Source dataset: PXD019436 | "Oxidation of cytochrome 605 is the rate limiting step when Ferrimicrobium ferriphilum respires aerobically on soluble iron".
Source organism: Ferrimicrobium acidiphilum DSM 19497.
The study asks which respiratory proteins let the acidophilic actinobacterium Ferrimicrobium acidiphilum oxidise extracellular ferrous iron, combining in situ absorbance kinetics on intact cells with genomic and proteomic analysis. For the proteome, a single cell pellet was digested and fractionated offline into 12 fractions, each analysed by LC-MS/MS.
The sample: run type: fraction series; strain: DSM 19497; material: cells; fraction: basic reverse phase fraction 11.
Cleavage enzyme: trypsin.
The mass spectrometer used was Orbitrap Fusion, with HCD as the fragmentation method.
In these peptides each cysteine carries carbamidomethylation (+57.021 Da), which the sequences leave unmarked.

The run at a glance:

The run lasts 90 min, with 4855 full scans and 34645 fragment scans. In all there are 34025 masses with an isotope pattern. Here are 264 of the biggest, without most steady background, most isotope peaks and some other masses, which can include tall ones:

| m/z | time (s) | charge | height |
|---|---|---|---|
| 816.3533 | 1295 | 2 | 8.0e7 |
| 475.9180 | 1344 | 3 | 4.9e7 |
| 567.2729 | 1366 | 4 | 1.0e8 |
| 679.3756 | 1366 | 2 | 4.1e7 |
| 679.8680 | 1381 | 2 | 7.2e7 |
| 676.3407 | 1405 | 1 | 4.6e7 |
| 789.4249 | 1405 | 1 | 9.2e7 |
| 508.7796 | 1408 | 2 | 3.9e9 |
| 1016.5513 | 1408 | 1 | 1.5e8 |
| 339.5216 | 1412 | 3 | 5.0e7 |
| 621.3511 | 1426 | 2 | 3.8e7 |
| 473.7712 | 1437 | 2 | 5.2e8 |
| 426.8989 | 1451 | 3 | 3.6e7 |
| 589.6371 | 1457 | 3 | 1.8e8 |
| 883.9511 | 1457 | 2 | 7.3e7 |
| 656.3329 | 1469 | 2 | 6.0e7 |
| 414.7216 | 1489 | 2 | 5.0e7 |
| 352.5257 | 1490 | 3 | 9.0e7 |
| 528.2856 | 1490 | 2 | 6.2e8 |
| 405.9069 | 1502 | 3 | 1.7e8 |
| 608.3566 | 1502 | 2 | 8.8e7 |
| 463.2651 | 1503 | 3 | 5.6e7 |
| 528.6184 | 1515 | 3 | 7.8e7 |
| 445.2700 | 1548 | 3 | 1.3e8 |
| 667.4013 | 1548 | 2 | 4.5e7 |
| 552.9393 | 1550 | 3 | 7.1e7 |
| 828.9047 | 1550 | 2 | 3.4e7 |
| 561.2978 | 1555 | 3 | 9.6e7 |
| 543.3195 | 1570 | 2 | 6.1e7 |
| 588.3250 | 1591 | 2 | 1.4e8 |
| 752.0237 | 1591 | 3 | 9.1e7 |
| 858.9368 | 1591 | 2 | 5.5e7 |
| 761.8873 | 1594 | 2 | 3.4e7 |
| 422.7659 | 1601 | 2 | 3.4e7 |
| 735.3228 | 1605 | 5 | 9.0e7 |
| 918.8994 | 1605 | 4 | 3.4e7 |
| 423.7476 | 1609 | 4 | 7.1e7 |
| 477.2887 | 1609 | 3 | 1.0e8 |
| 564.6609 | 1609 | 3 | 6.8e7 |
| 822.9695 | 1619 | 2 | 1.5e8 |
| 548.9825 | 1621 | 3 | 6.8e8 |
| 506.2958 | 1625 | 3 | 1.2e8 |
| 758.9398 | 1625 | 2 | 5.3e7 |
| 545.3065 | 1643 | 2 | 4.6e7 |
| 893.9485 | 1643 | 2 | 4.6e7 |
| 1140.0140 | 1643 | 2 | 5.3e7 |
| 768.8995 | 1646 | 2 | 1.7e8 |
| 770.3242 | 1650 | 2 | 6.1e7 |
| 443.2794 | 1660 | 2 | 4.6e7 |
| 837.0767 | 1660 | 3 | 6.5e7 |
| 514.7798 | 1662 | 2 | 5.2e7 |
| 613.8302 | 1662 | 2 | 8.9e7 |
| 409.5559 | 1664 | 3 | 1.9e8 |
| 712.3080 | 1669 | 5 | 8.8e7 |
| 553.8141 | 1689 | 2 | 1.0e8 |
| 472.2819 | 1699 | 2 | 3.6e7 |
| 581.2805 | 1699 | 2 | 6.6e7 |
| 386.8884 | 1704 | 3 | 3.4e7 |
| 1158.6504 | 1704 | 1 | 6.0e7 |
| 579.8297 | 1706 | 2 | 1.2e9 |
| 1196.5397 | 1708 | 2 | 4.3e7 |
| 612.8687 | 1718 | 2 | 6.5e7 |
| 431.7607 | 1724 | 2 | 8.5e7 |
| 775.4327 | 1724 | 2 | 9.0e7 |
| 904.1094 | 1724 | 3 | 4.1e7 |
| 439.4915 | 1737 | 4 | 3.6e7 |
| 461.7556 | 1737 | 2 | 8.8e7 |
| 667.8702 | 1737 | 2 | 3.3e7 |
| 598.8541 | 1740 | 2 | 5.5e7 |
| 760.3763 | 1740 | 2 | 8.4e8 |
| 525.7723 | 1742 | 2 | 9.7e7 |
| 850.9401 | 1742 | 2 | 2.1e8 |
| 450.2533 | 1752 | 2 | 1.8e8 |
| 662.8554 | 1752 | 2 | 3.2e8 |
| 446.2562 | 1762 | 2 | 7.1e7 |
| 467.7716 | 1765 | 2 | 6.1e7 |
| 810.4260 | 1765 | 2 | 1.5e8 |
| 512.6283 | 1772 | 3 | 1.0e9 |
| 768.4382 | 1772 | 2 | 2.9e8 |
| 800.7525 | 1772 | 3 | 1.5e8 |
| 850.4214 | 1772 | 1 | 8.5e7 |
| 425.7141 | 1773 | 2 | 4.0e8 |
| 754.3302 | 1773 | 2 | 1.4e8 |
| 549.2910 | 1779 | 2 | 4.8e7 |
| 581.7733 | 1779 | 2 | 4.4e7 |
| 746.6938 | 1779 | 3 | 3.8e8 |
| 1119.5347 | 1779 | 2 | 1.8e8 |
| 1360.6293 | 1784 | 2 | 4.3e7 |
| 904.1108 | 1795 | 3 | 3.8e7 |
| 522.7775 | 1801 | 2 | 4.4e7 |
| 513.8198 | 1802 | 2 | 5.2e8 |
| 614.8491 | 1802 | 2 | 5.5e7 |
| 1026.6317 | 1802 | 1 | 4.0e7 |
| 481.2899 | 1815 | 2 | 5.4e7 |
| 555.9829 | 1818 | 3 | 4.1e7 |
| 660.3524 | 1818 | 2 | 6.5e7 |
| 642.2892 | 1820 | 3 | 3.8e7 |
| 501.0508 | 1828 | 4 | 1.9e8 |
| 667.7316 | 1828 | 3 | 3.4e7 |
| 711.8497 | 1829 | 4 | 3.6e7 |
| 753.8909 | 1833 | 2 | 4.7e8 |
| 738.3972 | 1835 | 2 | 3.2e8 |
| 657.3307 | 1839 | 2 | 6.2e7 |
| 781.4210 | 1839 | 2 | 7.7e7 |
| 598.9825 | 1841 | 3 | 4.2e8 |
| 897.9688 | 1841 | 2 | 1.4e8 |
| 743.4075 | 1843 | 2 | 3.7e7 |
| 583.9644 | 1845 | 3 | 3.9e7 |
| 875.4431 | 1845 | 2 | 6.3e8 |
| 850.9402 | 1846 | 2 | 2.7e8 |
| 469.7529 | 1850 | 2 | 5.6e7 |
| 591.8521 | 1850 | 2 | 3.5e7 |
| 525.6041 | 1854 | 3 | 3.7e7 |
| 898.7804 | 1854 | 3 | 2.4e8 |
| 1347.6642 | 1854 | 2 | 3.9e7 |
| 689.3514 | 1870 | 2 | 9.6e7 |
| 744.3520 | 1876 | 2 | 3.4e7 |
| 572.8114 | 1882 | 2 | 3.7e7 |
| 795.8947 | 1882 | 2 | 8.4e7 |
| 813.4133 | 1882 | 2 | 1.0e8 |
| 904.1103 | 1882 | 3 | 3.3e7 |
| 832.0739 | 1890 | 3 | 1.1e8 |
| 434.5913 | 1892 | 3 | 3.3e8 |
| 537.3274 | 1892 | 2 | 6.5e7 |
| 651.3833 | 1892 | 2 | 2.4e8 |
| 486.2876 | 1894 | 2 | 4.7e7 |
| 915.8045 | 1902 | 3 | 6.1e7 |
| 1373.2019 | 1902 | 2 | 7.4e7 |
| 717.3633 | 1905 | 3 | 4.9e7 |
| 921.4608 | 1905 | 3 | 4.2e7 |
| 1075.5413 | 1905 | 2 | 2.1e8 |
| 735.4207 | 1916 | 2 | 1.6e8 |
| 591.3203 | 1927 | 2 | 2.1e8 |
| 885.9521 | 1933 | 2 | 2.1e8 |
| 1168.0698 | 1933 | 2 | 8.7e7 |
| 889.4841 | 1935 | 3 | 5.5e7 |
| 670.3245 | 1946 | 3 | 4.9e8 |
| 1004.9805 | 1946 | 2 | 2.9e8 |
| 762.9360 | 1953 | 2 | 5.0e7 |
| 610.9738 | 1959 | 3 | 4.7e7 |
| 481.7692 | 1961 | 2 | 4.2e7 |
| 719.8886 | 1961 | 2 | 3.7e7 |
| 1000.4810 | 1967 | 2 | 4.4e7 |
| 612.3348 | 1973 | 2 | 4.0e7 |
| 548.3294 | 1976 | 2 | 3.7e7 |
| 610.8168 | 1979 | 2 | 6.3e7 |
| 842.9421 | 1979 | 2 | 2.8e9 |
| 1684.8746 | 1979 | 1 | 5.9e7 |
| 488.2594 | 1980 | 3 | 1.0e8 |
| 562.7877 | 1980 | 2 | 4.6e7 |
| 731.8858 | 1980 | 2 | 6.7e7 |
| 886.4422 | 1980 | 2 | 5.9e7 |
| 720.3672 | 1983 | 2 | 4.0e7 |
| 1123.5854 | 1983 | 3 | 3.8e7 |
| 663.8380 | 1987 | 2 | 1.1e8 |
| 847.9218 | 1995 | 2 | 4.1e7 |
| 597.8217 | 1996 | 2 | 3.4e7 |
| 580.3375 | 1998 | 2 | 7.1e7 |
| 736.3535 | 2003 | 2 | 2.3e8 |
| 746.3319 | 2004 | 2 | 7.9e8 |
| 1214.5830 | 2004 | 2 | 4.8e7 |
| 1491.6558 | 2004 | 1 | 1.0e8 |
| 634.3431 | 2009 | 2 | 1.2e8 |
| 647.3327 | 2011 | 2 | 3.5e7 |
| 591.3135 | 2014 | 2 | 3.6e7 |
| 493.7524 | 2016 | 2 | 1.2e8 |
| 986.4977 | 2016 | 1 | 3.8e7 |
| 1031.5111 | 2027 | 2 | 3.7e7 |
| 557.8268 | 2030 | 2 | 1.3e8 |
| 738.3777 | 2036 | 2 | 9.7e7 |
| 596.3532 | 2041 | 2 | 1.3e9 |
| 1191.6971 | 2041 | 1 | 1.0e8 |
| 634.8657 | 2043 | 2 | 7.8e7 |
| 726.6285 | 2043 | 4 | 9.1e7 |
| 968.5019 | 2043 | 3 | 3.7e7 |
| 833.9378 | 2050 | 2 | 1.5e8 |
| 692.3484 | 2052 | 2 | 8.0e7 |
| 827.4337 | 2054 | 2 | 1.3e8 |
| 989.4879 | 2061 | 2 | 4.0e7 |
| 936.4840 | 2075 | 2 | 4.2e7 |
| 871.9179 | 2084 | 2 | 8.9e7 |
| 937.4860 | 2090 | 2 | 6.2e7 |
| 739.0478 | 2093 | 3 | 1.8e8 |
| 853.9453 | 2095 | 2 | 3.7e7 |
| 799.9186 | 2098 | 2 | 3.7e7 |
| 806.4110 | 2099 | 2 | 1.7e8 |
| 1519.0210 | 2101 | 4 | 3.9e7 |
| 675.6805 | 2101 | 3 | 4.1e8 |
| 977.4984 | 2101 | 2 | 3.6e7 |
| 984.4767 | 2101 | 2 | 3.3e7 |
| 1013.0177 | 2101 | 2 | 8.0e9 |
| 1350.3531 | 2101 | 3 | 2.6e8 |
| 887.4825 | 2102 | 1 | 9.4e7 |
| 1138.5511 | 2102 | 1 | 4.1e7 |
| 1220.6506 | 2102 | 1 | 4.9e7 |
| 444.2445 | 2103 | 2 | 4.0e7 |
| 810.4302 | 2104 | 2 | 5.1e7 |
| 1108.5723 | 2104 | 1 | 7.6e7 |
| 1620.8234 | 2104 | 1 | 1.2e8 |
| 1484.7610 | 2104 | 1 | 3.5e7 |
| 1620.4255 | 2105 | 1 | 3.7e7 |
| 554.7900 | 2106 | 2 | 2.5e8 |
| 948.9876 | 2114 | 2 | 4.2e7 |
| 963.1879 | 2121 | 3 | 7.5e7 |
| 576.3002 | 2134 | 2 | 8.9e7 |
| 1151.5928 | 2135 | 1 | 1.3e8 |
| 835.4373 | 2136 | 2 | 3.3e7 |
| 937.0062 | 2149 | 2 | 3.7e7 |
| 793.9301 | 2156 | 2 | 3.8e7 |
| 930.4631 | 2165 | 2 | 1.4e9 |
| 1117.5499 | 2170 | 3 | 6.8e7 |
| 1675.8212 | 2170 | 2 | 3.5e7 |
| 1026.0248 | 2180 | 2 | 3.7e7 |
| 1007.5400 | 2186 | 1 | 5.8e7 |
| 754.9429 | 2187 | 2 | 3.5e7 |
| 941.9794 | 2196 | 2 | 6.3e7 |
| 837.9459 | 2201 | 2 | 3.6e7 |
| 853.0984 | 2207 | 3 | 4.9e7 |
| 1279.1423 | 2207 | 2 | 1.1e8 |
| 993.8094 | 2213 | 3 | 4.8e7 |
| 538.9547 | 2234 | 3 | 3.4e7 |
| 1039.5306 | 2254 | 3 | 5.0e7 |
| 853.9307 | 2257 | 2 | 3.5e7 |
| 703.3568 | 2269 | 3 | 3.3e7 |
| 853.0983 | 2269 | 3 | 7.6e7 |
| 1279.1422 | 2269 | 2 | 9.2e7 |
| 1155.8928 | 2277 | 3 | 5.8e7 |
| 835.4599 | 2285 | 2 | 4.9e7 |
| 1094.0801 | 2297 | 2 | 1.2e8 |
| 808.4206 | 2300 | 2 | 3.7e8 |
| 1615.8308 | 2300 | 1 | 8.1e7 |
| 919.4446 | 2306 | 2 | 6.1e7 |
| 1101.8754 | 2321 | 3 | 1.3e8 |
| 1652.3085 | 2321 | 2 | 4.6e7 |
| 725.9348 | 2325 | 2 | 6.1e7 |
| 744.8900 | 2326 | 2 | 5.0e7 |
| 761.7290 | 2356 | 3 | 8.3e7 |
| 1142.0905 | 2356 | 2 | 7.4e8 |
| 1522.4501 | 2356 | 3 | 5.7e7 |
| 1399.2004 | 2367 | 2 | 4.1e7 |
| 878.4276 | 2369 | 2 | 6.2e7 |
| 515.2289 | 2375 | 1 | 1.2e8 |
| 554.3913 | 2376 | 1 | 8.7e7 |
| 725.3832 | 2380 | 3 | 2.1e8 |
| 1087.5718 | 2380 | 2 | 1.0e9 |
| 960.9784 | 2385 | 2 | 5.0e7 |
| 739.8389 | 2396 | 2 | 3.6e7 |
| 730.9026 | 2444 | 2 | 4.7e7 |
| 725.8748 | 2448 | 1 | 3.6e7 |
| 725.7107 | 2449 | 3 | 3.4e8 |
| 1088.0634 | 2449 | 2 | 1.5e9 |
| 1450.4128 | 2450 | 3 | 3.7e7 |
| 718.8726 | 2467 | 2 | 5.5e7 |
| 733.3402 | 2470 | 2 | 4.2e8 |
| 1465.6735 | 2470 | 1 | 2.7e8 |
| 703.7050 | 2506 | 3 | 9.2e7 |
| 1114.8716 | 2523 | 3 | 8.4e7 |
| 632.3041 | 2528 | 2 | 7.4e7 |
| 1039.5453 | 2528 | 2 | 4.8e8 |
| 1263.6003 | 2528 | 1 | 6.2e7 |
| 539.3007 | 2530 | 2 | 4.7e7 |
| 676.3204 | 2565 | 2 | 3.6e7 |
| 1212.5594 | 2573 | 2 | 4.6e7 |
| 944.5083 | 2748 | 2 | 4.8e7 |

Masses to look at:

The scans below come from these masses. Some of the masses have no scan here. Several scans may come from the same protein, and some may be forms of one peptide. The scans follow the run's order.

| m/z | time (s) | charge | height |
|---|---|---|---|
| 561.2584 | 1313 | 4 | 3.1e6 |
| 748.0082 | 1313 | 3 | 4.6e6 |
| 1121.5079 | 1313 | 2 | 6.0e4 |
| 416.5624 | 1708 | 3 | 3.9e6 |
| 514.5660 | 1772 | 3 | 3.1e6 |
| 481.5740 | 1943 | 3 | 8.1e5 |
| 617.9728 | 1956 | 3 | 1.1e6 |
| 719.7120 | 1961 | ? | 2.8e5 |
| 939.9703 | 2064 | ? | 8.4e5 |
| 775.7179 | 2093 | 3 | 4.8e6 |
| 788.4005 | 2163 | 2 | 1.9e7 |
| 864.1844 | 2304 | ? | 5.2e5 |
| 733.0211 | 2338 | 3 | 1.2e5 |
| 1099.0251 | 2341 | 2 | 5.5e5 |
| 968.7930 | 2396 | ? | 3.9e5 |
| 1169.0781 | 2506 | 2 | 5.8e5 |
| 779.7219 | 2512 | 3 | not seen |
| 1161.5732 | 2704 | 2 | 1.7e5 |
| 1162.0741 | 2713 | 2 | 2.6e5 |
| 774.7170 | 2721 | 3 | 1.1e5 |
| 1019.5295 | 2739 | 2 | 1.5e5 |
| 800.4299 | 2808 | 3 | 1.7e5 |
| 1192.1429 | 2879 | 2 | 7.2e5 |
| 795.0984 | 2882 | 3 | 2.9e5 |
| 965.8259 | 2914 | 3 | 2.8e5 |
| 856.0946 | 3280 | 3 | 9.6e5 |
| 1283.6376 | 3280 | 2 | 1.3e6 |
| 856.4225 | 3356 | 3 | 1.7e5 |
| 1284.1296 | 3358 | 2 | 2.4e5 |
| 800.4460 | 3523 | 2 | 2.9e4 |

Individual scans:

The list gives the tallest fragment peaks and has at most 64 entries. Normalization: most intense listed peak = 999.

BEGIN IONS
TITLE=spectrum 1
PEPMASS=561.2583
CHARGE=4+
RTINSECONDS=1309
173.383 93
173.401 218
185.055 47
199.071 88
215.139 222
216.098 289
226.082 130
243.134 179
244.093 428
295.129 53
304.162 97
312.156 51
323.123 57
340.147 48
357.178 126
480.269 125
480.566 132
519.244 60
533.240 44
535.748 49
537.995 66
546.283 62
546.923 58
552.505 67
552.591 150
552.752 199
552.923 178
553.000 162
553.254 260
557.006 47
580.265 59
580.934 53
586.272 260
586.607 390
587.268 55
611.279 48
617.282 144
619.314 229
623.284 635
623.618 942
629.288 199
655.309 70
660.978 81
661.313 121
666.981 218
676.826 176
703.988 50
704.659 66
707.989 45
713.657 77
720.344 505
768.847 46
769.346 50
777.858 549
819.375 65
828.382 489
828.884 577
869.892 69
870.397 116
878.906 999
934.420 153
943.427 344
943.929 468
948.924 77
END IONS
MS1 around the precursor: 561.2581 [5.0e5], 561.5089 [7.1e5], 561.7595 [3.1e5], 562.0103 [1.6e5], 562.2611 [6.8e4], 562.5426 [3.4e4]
Peak identities:
304.16: y2 +ER
480.27: y7^2+
619.31: y9^2+ +YD
676.83: y10^2+ +D
720.34: y11^2+ +S
480.57: y11^3+
777.86: y12^2+ +D
828.38: y13^2+ +T
552.59: y13^3+
878.91: y14^2+ +T
586.27: y14^3+
943.43: y15^2+ +E
629.29: y15^3+
666.98: y16^3+ +I
244.09: b2 +NE
357.18: b3 +I
587.27: b5 +ET
768.85: y12-H2O^2+
769.35: y12-NH3^2+
819.38: y13-H2O^2+
869.89: y14-H2O^2+
870.40: y14-NH3^2+
934.42: y15-H2O^2+
226.08: b2-H2O
340.15: b3-NH3
216.10: a2
557.01: prec-NH3^4+
215.14: internal EI-CO
243.13: internal EI
552.92: y13^3+ isotope
553.25: y13^3+ 2nd isotope
586.61: y14^3+ isotope
828.88: y13^2+ isotope
943.93: y15^2+ isotope
Sequence: NEIETTDSDYDREKLQ[Deamidated]ER
How sure: highly likely

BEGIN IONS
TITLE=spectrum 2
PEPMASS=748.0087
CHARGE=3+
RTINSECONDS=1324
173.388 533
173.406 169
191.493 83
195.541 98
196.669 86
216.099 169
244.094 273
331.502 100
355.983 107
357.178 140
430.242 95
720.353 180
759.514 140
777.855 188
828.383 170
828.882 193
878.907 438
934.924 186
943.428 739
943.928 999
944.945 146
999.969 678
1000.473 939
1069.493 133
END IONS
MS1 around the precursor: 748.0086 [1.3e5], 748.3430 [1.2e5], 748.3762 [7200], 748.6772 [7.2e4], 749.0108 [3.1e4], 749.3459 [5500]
Same neutral mass as scan 1, at another charge and at about the same time. The peaks in common include that scan's b2, b3, y12^2+, y13^2+, y14^2+ and y15^2+.
Peak identities:
777.86: y12^2+
828.38: y13^2+ +T
878.91: y14^2+ +T
943.43: y15^2+ +E
999.97: y16^2+ +I
244.09: b2 +NE
357.18: b3 +I
216.10: a2
828.88: y13^2+ isotope
943.93: y15^2+ isotope
1000.47: y16^2+ isotope
Sequence: NEIETTDSDYDREKLQ[Deamidated]ER
How sure: more likely than not

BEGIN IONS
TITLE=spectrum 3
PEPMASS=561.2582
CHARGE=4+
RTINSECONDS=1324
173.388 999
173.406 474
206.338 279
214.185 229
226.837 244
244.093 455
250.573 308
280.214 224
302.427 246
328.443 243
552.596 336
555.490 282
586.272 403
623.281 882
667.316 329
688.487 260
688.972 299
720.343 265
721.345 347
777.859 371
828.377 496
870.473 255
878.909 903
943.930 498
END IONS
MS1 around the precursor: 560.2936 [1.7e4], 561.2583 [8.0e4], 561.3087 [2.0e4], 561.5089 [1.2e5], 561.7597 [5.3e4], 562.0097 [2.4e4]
The same precursor as scan 1 and at about the same time. Shared peaks include that scan's b2, y11^2+, y12^2+, y13^2+, y13^3+, y14^2+ and y14^3+.
Peak identities:
720.34: y11^2+
777.86: y12^2+ +D
828.38: y13^2+ +T
552.60: y13^3+
878.91: y14^2+ +T
586.27: y14^3+
244.09: b2 +NE
Sequence: NEIETTDSDYDREKLQ[Deamidated]ER
How sure: more likely than not

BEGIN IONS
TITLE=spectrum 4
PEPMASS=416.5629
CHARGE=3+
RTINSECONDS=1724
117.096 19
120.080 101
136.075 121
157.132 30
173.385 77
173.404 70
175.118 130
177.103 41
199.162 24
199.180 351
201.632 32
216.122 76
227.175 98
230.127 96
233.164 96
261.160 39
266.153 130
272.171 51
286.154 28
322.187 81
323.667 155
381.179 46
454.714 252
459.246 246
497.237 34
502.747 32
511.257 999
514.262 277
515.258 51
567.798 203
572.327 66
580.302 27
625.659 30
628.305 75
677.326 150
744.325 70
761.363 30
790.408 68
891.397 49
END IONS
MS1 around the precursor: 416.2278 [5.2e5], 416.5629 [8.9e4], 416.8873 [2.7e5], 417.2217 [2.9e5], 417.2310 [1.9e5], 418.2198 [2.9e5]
Peak identities:
175.12: y1 +R
201.63: y3^2+ +AR
266.15: y4^2+ +E
323.67: y5^2+ +D
381.18: y6^2+ +D
454.71: y7^2+ +F
511.26: y8^2+ +L
567.80: y9^2+ +I
227.18: b2 +LI
744.33: y6-NH3
891.40: y7-NH3
502.75: y8-NH3^2+
199.18: a2
233.16: internal LF-CO
261.16: internal LF
120.08: imm. F
Sequence: LILFDDEARR
How sure: almost certain

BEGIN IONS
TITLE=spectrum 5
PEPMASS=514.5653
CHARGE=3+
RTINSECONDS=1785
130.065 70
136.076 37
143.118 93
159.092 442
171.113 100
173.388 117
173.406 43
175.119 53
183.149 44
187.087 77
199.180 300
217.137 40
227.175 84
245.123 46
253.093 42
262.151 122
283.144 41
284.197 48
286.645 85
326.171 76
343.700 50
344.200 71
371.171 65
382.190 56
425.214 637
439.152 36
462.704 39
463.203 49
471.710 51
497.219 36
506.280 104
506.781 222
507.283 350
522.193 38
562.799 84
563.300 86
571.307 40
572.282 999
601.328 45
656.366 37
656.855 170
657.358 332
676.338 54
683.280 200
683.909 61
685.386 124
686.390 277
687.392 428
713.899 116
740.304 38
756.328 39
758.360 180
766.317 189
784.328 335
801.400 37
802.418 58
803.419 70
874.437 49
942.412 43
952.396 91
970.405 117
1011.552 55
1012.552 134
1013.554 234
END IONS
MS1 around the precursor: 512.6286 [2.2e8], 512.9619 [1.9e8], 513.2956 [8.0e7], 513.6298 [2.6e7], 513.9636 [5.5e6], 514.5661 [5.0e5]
Peak identities:
175.12: y1 +R
262.15: y2 +S
425.21: y3 +Y
572.28: y4 +F
286.65: y4^2+
758.36: y5 +W
382.19: b3 +MLH
497.22: b4 +D
683.28: b6 +GE
784.33: b7 +T
970.41: b8 +W
245.12: y2-NH3
371.17: y5-NH3^2+
766.32: b7-H2O
952.40: b8-H2O
217.14: a2
756.33: a7
942.41: a8
253.09: internal HD
136.08: imm. Y
159.09: imm. W
Sequence: MLHDGETWFYSR
How sure: almost certain

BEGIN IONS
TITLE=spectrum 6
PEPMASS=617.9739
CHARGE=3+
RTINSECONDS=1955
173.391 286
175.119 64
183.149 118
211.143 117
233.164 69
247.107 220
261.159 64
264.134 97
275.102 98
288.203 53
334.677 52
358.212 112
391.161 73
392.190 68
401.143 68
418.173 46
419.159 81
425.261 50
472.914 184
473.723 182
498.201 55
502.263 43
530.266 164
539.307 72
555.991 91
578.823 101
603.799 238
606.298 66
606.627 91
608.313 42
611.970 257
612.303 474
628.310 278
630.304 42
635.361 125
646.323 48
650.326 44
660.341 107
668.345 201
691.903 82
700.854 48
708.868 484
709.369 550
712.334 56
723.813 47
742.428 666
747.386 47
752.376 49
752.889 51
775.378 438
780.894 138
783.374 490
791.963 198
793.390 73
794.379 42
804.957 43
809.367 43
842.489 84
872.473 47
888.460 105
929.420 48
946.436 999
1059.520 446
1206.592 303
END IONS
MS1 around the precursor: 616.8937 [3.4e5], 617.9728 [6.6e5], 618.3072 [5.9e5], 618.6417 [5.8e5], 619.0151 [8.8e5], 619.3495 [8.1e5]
Peak identities:
175.12: y1 +R
288.20: y2 +L
425.26: y3 +H
539.31: y4 +N
668.35: y5 +E
334.68: y5^2+
783.37: y6 +D
392.19: y6^2+
946.44: y7 +Y
473.72: y7^2+
1059.52: y8 +I
530.27: y8^2+
1206.59: y9 +F
603.80: y9^2+
660.34: y10^2+ +L
708.87: y11^2+ +P
752.38: y12^2+ +S
780.89: y13^2+ +G
646.32: b6
793.39: b7 +F
929.42: y7-NH3
275.10: b2-NH3
418.17: b4-H2O
419.16: b4-NH3
628.31: b6-H2O
775.38: b7-H2O
888.46: b8-H2O
264.13: a2
611.97: prec-H2O^3+
612.30: prec-NH3^3+
183.15: internal PL-CO
211.14: internal PL
233.16: internal LF-CO
261.16: internal LF
358.21: internal PLF
709.37: y11^2+ isotope
Sequence: QYGSPLFIYDENHLR
How sure: almost certain

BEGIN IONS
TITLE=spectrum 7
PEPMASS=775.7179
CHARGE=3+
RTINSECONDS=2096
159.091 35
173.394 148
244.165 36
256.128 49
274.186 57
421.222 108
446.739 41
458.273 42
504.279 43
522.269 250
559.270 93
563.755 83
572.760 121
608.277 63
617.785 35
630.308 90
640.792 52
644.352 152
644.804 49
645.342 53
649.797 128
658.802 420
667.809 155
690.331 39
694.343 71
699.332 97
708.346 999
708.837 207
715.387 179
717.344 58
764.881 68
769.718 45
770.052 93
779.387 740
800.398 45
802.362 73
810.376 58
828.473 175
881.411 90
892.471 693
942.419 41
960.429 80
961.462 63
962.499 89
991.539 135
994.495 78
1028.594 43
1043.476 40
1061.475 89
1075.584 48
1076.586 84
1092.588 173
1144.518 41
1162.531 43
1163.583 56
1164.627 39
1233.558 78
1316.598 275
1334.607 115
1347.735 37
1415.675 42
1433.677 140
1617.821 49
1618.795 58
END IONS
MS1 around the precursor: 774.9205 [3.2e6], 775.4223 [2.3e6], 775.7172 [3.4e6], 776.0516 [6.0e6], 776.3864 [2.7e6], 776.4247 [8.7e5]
Peak identities:
274.19: y2 +VR
421.22: y3 +M[Oxidation]
522.27: y4 +T
708.35: y5 +W
779.39: y6 +A
892.47: y7 +L
446.74: y7^2+
991.54: y8 +V
1092.59: y9 +T
559.27: b5
630.31: b6 +A
802.36: b8 +GD
960.43: b10 +GT
1061.48: b11 +T
1162.53: b12 +T
1233.56: b13 +A
1334.61: b14 +T
667.81: b14^2+
1433.68: b15 +V
717.34: b15^2+
458.27: y4-CH4SO
644.35: y5-CH4SO
715.39: y6-CH4SO
828.47: y7-CH4SO
1028.59: y9-CH4SO
942.42: b10-H2O
1043.48: b11-H2O
1144.52: b12-H2O
572.76: b12-H2O^2+
608.28: b13-H2O^2+
1316.60: b14-H2O
658.80: b14-H2O^2+
1415.68: b15-H2O
764.88: b16-H2O^2+
800.40: b17-H2O^2+
769.72: prec-H2O^3+
159.09: imm. W
770.05: prec-H2O^3+ isotope
Sequence: KTDDVAGDGTTTATVLAWTM[Oxidation]VR
How sure: almost certain

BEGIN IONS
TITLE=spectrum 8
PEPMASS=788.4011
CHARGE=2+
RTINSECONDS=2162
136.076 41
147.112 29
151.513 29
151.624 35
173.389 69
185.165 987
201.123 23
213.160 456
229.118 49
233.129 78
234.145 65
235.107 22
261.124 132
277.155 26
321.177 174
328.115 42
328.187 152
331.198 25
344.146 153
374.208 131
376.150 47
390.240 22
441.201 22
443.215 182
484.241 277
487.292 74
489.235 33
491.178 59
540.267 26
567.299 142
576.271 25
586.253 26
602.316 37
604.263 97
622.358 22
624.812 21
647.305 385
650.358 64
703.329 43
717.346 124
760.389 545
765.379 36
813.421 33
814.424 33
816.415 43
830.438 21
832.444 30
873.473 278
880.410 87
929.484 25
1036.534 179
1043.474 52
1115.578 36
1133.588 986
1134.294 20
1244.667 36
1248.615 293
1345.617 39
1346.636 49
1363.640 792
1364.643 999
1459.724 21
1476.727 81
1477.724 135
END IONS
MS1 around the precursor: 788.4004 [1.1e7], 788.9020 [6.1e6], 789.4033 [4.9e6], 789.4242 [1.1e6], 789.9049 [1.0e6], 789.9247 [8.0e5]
Peak identities:
147.11: y1 +K
234.15: y2 +S
321.18: y3 +S
484.24: y4 +Y
647.31: y5 +Y
760.39: y6 +L
873.47: y7 +I
1036.53: y8 +Y
1133.59: y9 +P
567.30: y9^2+
1248.62: y10 +D
624.81: y10^2+
1363.64: y11 +D
1476.73: y12 +L
213.16: b2 +VL
328.19: b3 +D
443.22: b4 +D
540.27: b5 +P
703.33: b6 +Y
816.42: b7 +I
1115.58: y9-H2O
185.17: a2
201.12: internal LD-CO
229.12: internal LD
233.13: internal PY-CO
261.12: internal PY
277.16: internal YI
328.12: internal DDP
344.15: internal LDD
374.21: internal PYI
376.15: internal DPY
390.24: internal YIL
441.20: internal LDDP
487.29: internal PYIL
489.24: internal DPYI
491.18: internal DDPY
650.36: internal PYILY
813.42: internal PYILYY
136.08: imm. Y
814.42: internal PYILYY isotope
1364.64: y11 isotope
1477.72: y12 isotope
Sequence: VLDDPYILYYSSK
How sure: almost certain

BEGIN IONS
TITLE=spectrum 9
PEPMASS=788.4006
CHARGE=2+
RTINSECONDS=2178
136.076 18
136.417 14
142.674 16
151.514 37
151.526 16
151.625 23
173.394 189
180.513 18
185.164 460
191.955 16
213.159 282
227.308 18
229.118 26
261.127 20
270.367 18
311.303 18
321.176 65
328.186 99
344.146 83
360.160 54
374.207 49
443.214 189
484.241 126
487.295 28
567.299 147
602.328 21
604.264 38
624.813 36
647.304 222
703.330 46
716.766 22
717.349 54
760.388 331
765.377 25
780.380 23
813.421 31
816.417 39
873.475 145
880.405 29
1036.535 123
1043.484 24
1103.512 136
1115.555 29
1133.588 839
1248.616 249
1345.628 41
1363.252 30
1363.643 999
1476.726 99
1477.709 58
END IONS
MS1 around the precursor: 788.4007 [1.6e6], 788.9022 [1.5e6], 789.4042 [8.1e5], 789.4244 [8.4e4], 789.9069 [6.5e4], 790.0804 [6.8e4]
The same precursor as scan 8 and at about the same time. Shared peaks include scan 8's y7, y8, y9, y9^2+, y10, y10^2+, y11 and y12.
Peak identities:
321.18: y3 +SSK
484.24: y4 +Y
647.30: y5 +Y
760.39: y6 +L
873.48: y7 +I
1036.54: y8 +Y
1133.59: y9 +P
567.30: y9^2+
1248.62: y10 +D
624.81: y10^2+
1363.64: y11 +D
1476.73: y12 +L
213.16: b2 +VL
328.19: b3 +D
443.21: b4 +D
703.33: b6 +PY
816.42: b7 +I
1345.63: y11-H2O
185.16: a2
229.12: internal LD
344.15: internal LDD
374.21: internal PYI
487.30: internal PYIL
813.42: internal PYILYY
136.08: imm. Y
Sequence: VLDDPYILYYSSK
How sure: almost certain

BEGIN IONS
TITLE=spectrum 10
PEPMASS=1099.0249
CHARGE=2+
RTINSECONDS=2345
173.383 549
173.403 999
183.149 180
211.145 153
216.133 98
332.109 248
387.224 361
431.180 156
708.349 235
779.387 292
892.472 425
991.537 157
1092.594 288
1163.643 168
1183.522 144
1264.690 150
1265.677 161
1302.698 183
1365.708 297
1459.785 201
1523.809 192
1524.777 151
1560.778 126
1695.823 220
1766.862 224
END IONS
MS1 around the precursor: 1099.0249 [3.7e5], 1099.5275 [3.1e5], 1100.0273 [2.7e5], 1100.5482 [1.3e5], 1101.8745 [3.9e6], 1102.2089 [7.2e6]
Against scan 7, this peptide measures about 128.10 Da lighter. Shared peaks include scan 7's y5, y6, y7, y8 and y9. Moved by the same mass: scan 7's b5 to 431.18 (b4 here).
Peak identities:
708.35: y5
779.39: y6 +A
892.47: y7 +L
991.54: y8 +V
1092.59: y9 +T
1163.64: y10 +A
1264.69: y11 +T
1365.71: y12 +T
1523.81: y14 +GT
1695.82: y16 +GD
1766.86: y17 +A
332.11: b3 +TDD
431.18: b4 +V
1459.79: y14-CH4SO
Sequence: TDDVAGDGTTTATVLAWTM[Oxidation]VR
How sure: almost certain

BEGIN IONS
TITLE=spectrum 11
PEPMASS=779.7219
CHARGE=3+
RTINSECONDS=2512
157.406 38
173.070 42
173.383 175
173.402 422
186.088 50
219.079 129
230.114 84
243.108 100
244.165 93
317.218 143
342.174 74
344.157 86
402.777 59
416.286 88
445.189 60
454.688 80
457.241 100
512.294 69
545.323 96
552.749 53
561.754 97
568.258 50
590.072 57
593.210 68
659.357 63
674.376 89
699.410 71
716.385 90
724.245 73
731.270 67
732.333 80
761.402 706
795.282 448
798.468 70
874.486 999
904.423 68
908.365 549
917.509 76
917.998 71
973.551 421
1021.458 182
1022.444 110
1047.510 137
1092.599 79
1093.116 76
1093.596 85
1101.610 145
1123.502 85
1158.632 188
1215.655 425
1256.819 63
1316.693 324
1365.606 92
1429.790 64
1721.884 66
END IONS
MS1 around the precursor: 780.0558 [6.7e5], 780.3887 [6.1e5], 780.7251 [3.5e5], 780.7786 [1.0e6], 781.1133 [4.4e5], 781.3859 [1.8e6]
Peak identities:
317.22: y3 +GLK
416.29: y4 +V
545.32: y5 +E
674.38: y6 +E
761.40: y7 +S
874.49: y8 +I
973.55: y9 +V
1101.61: y10 +Q
1158.63: y11 +G
1215.66: y12 +G
1316.69: y13 +T
1429.79: y14 +L
219.08: b2 +AM[Oxidation]
593.21: b5 +MQD
724.25: b6 +M
795.28: b7 +A
908.37: b8 +I
1021.46: b9 +L
186.09: internal GQ
243.11: internal GGQ
342.17: internal GGQV
344.16: internal TGGQ
445.19: internal SEEV
Sequence: AM[Oxidation]MQDMAILTGGQVISEEVGLK
How sure: highly likely

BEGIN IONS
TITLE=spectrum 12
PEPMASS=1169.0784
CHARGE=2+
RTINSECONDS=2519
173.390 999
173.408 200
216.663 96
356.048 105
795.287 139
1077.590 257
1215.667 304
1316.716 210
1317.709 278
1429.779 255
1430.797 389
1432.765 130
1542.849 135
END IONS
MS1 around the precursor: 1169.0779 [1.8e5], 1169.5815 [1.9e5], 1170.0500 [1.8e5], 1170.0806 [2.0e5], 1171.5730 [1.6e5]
Peak identities:
1215.67: y12
1316.72: y13 +T
1429.78: y14 +L
1542.85: y15 +I
795.29: b7
1317.71: y13 isotope
Sequence: AMM[Oxidation]QDMAILTGGQVISEEVGLK
How sure: less likely
Other possibilities: AMMQDM[Oxidation]AILTGGQVISEEVGLK (less likely); AM[Oxidation]MQDMAILTGGQVISEEVGLK (less likely)

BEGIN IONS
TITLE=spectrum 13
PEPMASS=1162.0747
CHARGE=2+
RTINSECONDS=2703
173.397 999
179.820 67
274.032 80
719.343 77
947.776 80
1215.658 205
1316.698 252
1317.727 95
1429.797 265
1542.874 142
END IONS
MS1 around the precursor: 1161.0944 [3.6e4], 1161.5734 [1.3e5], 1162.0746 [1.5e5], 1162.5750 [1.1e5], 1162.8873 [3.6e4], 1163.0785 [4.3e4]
Peak identities:
1215.66: y12
1316.70: y13 +T
1429.80: y14 +L
1542.87: y15 +I
Sequence: AMMQ[Deamidated]DMAILTGGQVISEEVGLK at M+1
How sure: about even

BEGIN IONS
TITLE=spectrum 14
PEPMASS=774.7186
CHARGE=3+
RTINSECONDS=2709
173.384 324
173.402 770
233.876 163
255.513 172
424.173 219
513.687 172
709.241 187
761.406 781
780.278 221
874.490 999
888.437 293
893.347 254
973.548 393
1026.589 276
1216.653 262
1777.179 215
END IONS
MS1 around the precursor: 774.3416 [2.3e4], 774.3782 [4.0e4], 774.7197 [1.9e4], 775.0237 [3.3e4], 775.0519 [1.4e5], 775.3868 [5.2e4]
Compared with scan 11, this peptide measures about 15.01 Da lighter. Shared peaks include scan 11's y7, y8 and y9. Shifted by that mass: scan 11's b6 to 709.24, b7 to 780.28, b8 to 893.35.
Peak identities:
761.41: y7
874.49: y8 +I
973.55: y9 +V
709.24: b6
780.28: b7 +A
893.35: b8 +I
Sequence: AMMQ[Deamidated]DMAILTGGQVISEEVGLK
How sure: more likely than not

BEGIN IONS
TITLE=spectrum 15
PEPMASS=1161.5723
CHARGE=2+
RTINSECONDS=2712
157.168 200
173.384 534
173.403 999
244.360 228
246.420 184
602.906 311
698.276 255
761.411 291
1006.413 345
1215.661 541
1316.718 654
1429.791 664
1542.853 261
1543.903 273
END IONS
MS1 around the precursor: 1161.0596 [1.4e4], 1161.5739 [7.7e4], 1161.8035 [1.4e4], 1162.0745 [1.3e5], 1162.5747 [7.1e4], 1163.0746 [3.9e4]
Compared with scan 11, the neutral mass is about 15.01 Da lighter. Recurring here: that scan's y7, y12, y13 and y14.
Peak identities:
761.41: y7
1215.66: y12
1316.72: y13 +T
1429.79: y14 +L
1542.85: y15 +I
Sequence: AMMQ[Deamidated]DMAILTGGQVISEEVGLK
How sure: about even

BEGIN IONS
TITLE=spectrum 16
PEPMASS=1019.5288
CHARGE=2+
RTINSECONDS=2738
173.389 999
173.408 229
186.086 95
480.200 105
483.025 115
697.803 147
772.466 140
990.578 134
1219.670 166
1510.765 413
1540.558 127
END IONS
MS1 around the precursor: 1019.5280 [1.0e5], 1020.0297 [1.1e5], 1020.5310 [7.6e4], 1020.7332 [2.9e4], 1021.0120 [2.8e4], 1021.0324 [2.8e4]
Peak identities:
772.47: y8
990.58: y10 +FA
1510.77: y14
186.09: b2 +NA
Sequence: NAATGIYEDLFAAGVIDAVK
How sure: about even

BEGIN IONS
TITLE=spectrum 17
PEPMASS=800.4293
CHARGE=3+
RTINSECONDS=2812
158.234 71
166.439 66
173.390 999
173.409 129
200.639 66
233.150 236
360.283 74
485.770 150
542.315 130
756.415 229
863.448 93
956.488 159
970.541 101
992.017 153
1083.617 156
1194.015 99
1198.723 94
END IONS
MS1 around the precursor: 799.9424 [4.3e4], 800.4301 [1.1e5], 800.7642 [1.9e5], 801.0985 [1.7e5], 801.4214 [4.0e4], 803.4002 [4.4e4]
Peak identities:
233.15: y2 +TL
970.54: b9
485.77: b9^2+
1083.62: b10 +I
542.32: b10^2+
756.42: b14^2+
863.45: b16^2+ +VD
956.49: b18^2+ +GE
992.02: b19^2+ +A
Sequence: VM[Oxidation]QSGKPLLIIAEDVDGEALATL
How sure: highly likely

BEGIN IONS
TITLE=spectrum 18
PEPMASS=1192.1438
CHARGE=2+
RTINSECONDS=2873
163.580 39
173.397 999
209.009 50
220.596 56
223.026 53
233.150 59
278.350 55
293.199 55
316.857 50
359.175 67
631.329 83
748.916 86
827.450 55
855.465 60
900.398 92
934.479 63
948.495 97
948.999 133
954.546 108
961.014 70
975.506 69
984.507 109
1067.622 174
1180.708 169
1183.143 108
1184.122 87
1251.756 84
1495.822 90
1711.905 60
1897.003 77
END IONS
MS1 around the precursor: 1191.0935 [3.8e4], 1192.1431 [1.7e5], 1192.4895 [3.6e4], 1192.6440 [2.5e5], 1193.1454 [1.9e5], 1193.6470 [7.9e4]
Compared with scan 17, the neutral mass is about 15.99 Da lighter. Recurring here: that scan's y2. Shifted by that mass, divided by the ion's charge: that scan's b9 to 954.55, b10 to 1067.62, b16^2+ to 855.47, b18^2+ to 948.50.
Peak identities:
233.15: y2 +TL
359.18: b3 +VMQ
631.33: b6 +SGK
954.55: b9 +PLL
1067.62: b10 +I
1180.71: b11 +I
1251.76: b12 +A
1495.82: b14 +ED
855.47: b16^2+ +VD
948.50: b18^2+ +GE
975.51: b19-NH3^2+
1183.14: prec-H2O^2+
949.00: b18^2+ isotope
Sequence: VMQSGKPLLIIAEDVDGEALATL
How sure: highly likely

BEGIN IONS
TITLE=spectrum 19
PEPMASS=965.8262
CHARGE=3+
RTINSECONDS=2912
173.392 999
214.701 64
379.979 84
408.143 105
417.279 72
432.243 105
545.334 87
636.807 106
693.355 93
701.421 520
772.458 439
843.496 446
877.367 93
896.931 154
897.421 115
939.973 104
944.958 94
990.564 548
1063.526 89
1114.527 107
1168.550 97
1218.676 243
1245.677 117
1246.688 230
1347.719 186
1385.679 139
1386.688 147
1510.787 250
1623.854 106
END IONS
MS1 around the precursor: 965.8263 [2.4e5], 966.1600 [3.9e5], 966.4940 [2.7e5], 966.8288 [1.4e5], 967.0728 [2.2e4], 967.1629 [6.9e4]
Peak identities:
432.24: y4
545.33: y5 +I
701.42: y7 +GV
772.46: y8 +A
843.50: y9 +A
990.56: y10 +F
1218.68: y12 +DL
1347.72: y13 +E
1510.79: y14 +Y
1623.85: y15 +I
1114.53: b12
636.81: b14^2+ +TG
1385.68: b15 +I
693.36: b15^2+
896.93: b18^2+ +YED
944.96: b19-NH3^2+
408.14: internal YED
1386.69: b15 isotope
Sequence: SLKN[Deamidated]GADGLN[Deamidated]AATGIYEDLFAAGVIDAVK
How sure: more likely than not

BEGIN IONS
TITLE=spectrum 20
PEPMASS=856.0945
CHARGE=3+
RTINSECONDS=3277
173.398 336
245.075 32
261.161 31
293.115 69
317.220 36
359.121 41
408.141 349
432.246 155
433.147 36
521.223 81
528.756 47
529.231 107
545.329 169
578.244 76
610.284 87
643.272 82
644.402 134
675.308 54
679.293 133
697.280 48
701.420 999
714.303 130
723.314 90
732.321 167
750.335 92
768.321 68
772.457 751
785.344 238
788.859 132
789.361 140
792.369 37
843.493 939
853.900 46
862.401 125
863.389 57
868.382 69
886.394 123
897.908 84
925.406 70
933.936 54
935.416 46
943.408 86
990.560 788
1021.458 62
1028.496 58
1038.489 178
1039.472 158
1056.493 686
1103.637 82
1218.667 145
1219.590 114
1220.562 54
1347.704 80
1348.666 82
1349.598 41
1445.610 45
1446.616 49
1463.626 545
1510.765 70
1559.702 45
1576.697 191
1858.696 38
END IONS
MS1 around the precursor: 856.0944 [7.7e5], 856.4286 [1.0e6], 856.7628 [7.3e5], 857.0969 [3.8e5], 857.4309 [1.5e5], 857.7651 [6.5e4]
Peak identities:
317.22: y3 +AVK
432.25: y4 +D
545.33: y5 +I
644.40: y6 +V
701.42: y7 +G
772.46: y8 +A
843.49: y9 +A
990.56: y10 +F
1103.64: y11 +L
1218.67: y12 +D
1347.70: y13 +E
1510.77: y14 +Y
359.12: b4
529.23: b6 +GL
643.27: b7 +N
714.30: b8 +A
785.34: b9 +A
886.39: b10 +T
943.41: b11 +G
1056.49: b12 +I
1463.63: b15 +YED
1576.70: b16 +L
697.28: b8-NH3
768.32: b9-NH3
868.38: b10-H2O
925.41: b11-H2O
1038.49: b12-H2O
1039.47: b12-NH3
1445.61: b15-H2O
1446.62: b15-NH3
1559.70: b16-NH3
1028.50: a12
245.08: internal ED
261.16: internal LF
293.12: internal YE
408.14: internal YED
521.22: internal IYED
Sequence: N[Deamidated]GADGLNAATGIYEDLFAAGVIDAVK
How sure: highly likely

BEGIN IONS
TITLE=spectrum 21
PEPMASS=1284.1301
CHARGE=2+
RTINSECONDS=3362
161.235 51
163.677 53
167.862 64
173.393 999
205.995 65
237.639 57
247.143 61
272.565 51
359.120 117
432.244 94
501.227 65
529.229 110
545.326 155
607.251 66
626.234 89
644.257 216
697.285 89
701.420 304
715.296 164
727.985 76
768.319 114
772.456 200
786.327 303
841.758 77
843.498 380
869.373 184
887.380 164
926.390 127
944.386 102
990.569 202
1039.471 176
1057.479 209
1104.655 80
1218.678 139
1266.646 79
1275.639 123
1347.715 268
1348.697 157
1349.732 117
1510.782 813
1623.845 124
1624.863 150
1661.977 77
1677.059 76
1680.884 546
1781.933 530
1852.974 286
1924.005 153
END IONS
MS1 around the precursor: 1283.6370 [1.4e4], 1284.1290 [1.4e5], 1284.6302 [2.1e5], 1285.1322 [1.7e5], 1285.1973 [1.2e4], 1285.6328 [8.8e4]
Compared with scan 20, the neutral mass is about 0.98 Da heavier. Shared peaks include that scan's y5, y7, y8, y9, y10, y12, y13 and y14. Moved by the same mass: that scan's b7 to 644.26, b8 to 715.30, b9 to 786.33, b10 to 887.38, b11 to 944.39.
Peak identities:
432.24: y4
545.33: y5 +I
701.42: y7 +GV
772.46: y8 +A
843.50: y9 +A
990.57: y10 +F
1218.68: y12 +DL
1347.72: y13 +E
1510.78: y14 +Y
1623.85: y15 +I
1680.88: y16 +G
1781.93: y17 +T
1852.97: y18 +A
1924.01: y19 +A
359.12: b4
529.23: b6 +GL
644.26: b7 +N[Deamidated]
715.30: b8 +A
786.33: b9 +A
887.38: b10 +T
944.39: b11 +G
1057.48: b12 +I
626.23: b7-H2O
697.29: b8-H2O
768.32: b9-H2O
869.37: b10-H2O
926.39: b11-H2O
1039.47: b12-H2O
501.23: a6
Sequence: N[Deamidated]GADGLN[Deamidated]AATGIYEDLFAAGVIDAVK
How sure: almost certain

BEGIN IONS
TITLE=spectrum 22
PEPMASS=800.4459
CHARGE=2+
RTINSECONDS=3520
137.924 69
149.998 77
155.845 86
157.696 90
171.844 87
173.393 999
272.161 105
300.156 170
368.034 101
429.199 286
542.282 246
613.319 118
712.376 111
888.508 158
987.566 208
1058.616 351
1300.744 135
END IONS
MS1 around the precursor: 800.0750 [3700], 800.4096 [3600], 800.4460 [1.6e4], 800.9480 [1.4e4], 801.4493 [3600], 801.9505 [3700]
Peak identities:
888.51: y8
987.57: y9 +V
1058.62: y10 +A
1300.74: y12 +EL
300.16: b3 +[Formyl]-TGI
429.20: b4 +E
542.28: b5 +L
613.32: b6 +A
712.38: b7 +V
272.16: a3
Sequence: [Formyl]-TGIELAVEEAVLSLK
How sure: about even

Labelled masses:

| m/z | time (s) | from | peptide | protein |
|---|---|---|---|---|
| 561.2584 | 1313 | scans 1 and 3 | NEIETTDSDYDREKLQ[Deamidated]ER | groL2 |
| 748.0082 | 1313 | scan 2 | NEIETTDSDYDREKLQ[Deamidated]ER (uncertain) | groL2, if the peptide is right |
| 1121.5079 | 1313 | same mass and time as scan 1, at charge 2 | NEIETTDSDYDREKLQ[Deamidated]ER | groL2 |
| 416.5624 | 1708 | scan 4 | LILFDDEARR | groL2 |
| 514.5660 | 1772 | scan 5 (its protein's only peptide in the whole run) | MLHDGETWFYSR | hisI (rests on one peptide) |
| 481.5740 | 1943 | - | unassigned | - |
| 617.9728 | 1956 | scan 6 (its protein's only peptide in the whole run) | QYGSPLFIYDENHLR | lysA (rests on one peptide) |
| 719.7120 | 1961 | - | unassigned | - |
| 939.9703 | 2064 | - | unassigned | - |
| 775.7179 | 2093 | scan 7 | KTDDVAGDGTTTATVLAWTM[Oxidation]VR | groL2 |
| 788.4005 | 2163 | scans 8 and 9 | VLDDPYILYYSSK | groL2 |
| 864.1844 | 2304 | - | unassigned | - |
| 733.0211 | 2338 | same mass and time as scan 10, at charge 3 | TDDVAGDGTTTATVLAWTM[Oxidation]VR | groL2 |
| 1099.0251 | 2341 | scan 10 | TDDVAGDGTTTATVLAWTM[Oxidation]VR | groL2 |
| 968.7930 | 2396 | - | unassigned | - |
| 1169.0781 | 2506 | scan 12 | AMM[Oxidation]QDMAILTGGQVISEEVGLK (only a guess) | groL2, if the peptide is right |
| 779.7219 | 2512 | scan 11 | AM[Oxidation]MQDMAILTGGQVISEEVGLK | groL2 |
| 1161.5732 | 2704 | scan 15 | AMMQ[Deamidated]DMAILTGGQVISEEVGLK (uncertain) | groL2, if the peptide is right |
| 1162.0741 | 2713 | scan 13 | AMMQ[Deamidated]DMAILTGGQVISEEVGLK at M+1 (uncertain) | groL2, if the peptide is right |
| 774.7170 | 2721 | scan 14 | AMMQ[Deamidated]DMAILTGGQVISEEVGLK (uncertain) | groL2, if the peptide is right |
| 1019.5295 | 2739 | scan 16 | NAATGIYEDLFAAGVIDAVK (uncertain) | groL2, if the peptide is right |
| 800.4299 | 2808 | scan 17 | VM[Oxidation]QSGKPLLIIAEDVDGEALATL | groL2 |
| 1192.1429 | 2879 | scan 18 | VMQSGKPLLIIAEDVDGEALATL | groL2 |
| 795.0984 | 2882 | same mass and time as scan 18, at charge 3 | VMQSGKPLLIIAEDVDGEALATL | groL2 |
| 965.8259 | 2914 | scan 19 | SLKN[Deamidated]GADGLN[Deamidated]AATGIYEDLFAAGVIDAVK (uncertain) | groL2, if the peptide is right |
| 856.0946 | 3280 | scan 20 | N[Deamidated]GADGLNAATGIYEDLFAAGVIDAVK | groL2 |
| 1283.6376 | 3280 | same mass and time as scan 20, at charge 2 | N[Deamidated]GADGLNAATGIYEDLFAAGVIDAVK | groL2 |
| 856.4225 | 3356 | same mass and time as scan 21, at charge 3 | N[Deamidated]GADGLN[Deamidated]AATGIYEDLFAAGVIDAVK | groL2 |
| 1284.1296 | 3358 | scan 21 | N[Deamidated]GADGLN[Deamidated]AATGIYEDLFAAGVIDAVK | groL2 |
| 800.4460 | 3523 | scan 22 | [Formyl]-TGIELAVEEAVLSLK (only a guess) | groL2, if the peptide is right |

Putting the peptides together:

- Scans 1, 4, 7, 8, 9, 10, 11, 17, 18, 20 and 21: 8 peptides of Chaperonin GroEL (groL2, A0A0D8FWT3). These scans cover residues 4-13, 79-100, 212-224, 238-260, 285-306, 349-366 and 474-499 of its 541 residues. Scans 2, 3, 12, 13, 14, 15, 16, 19 and 22 may belong here too.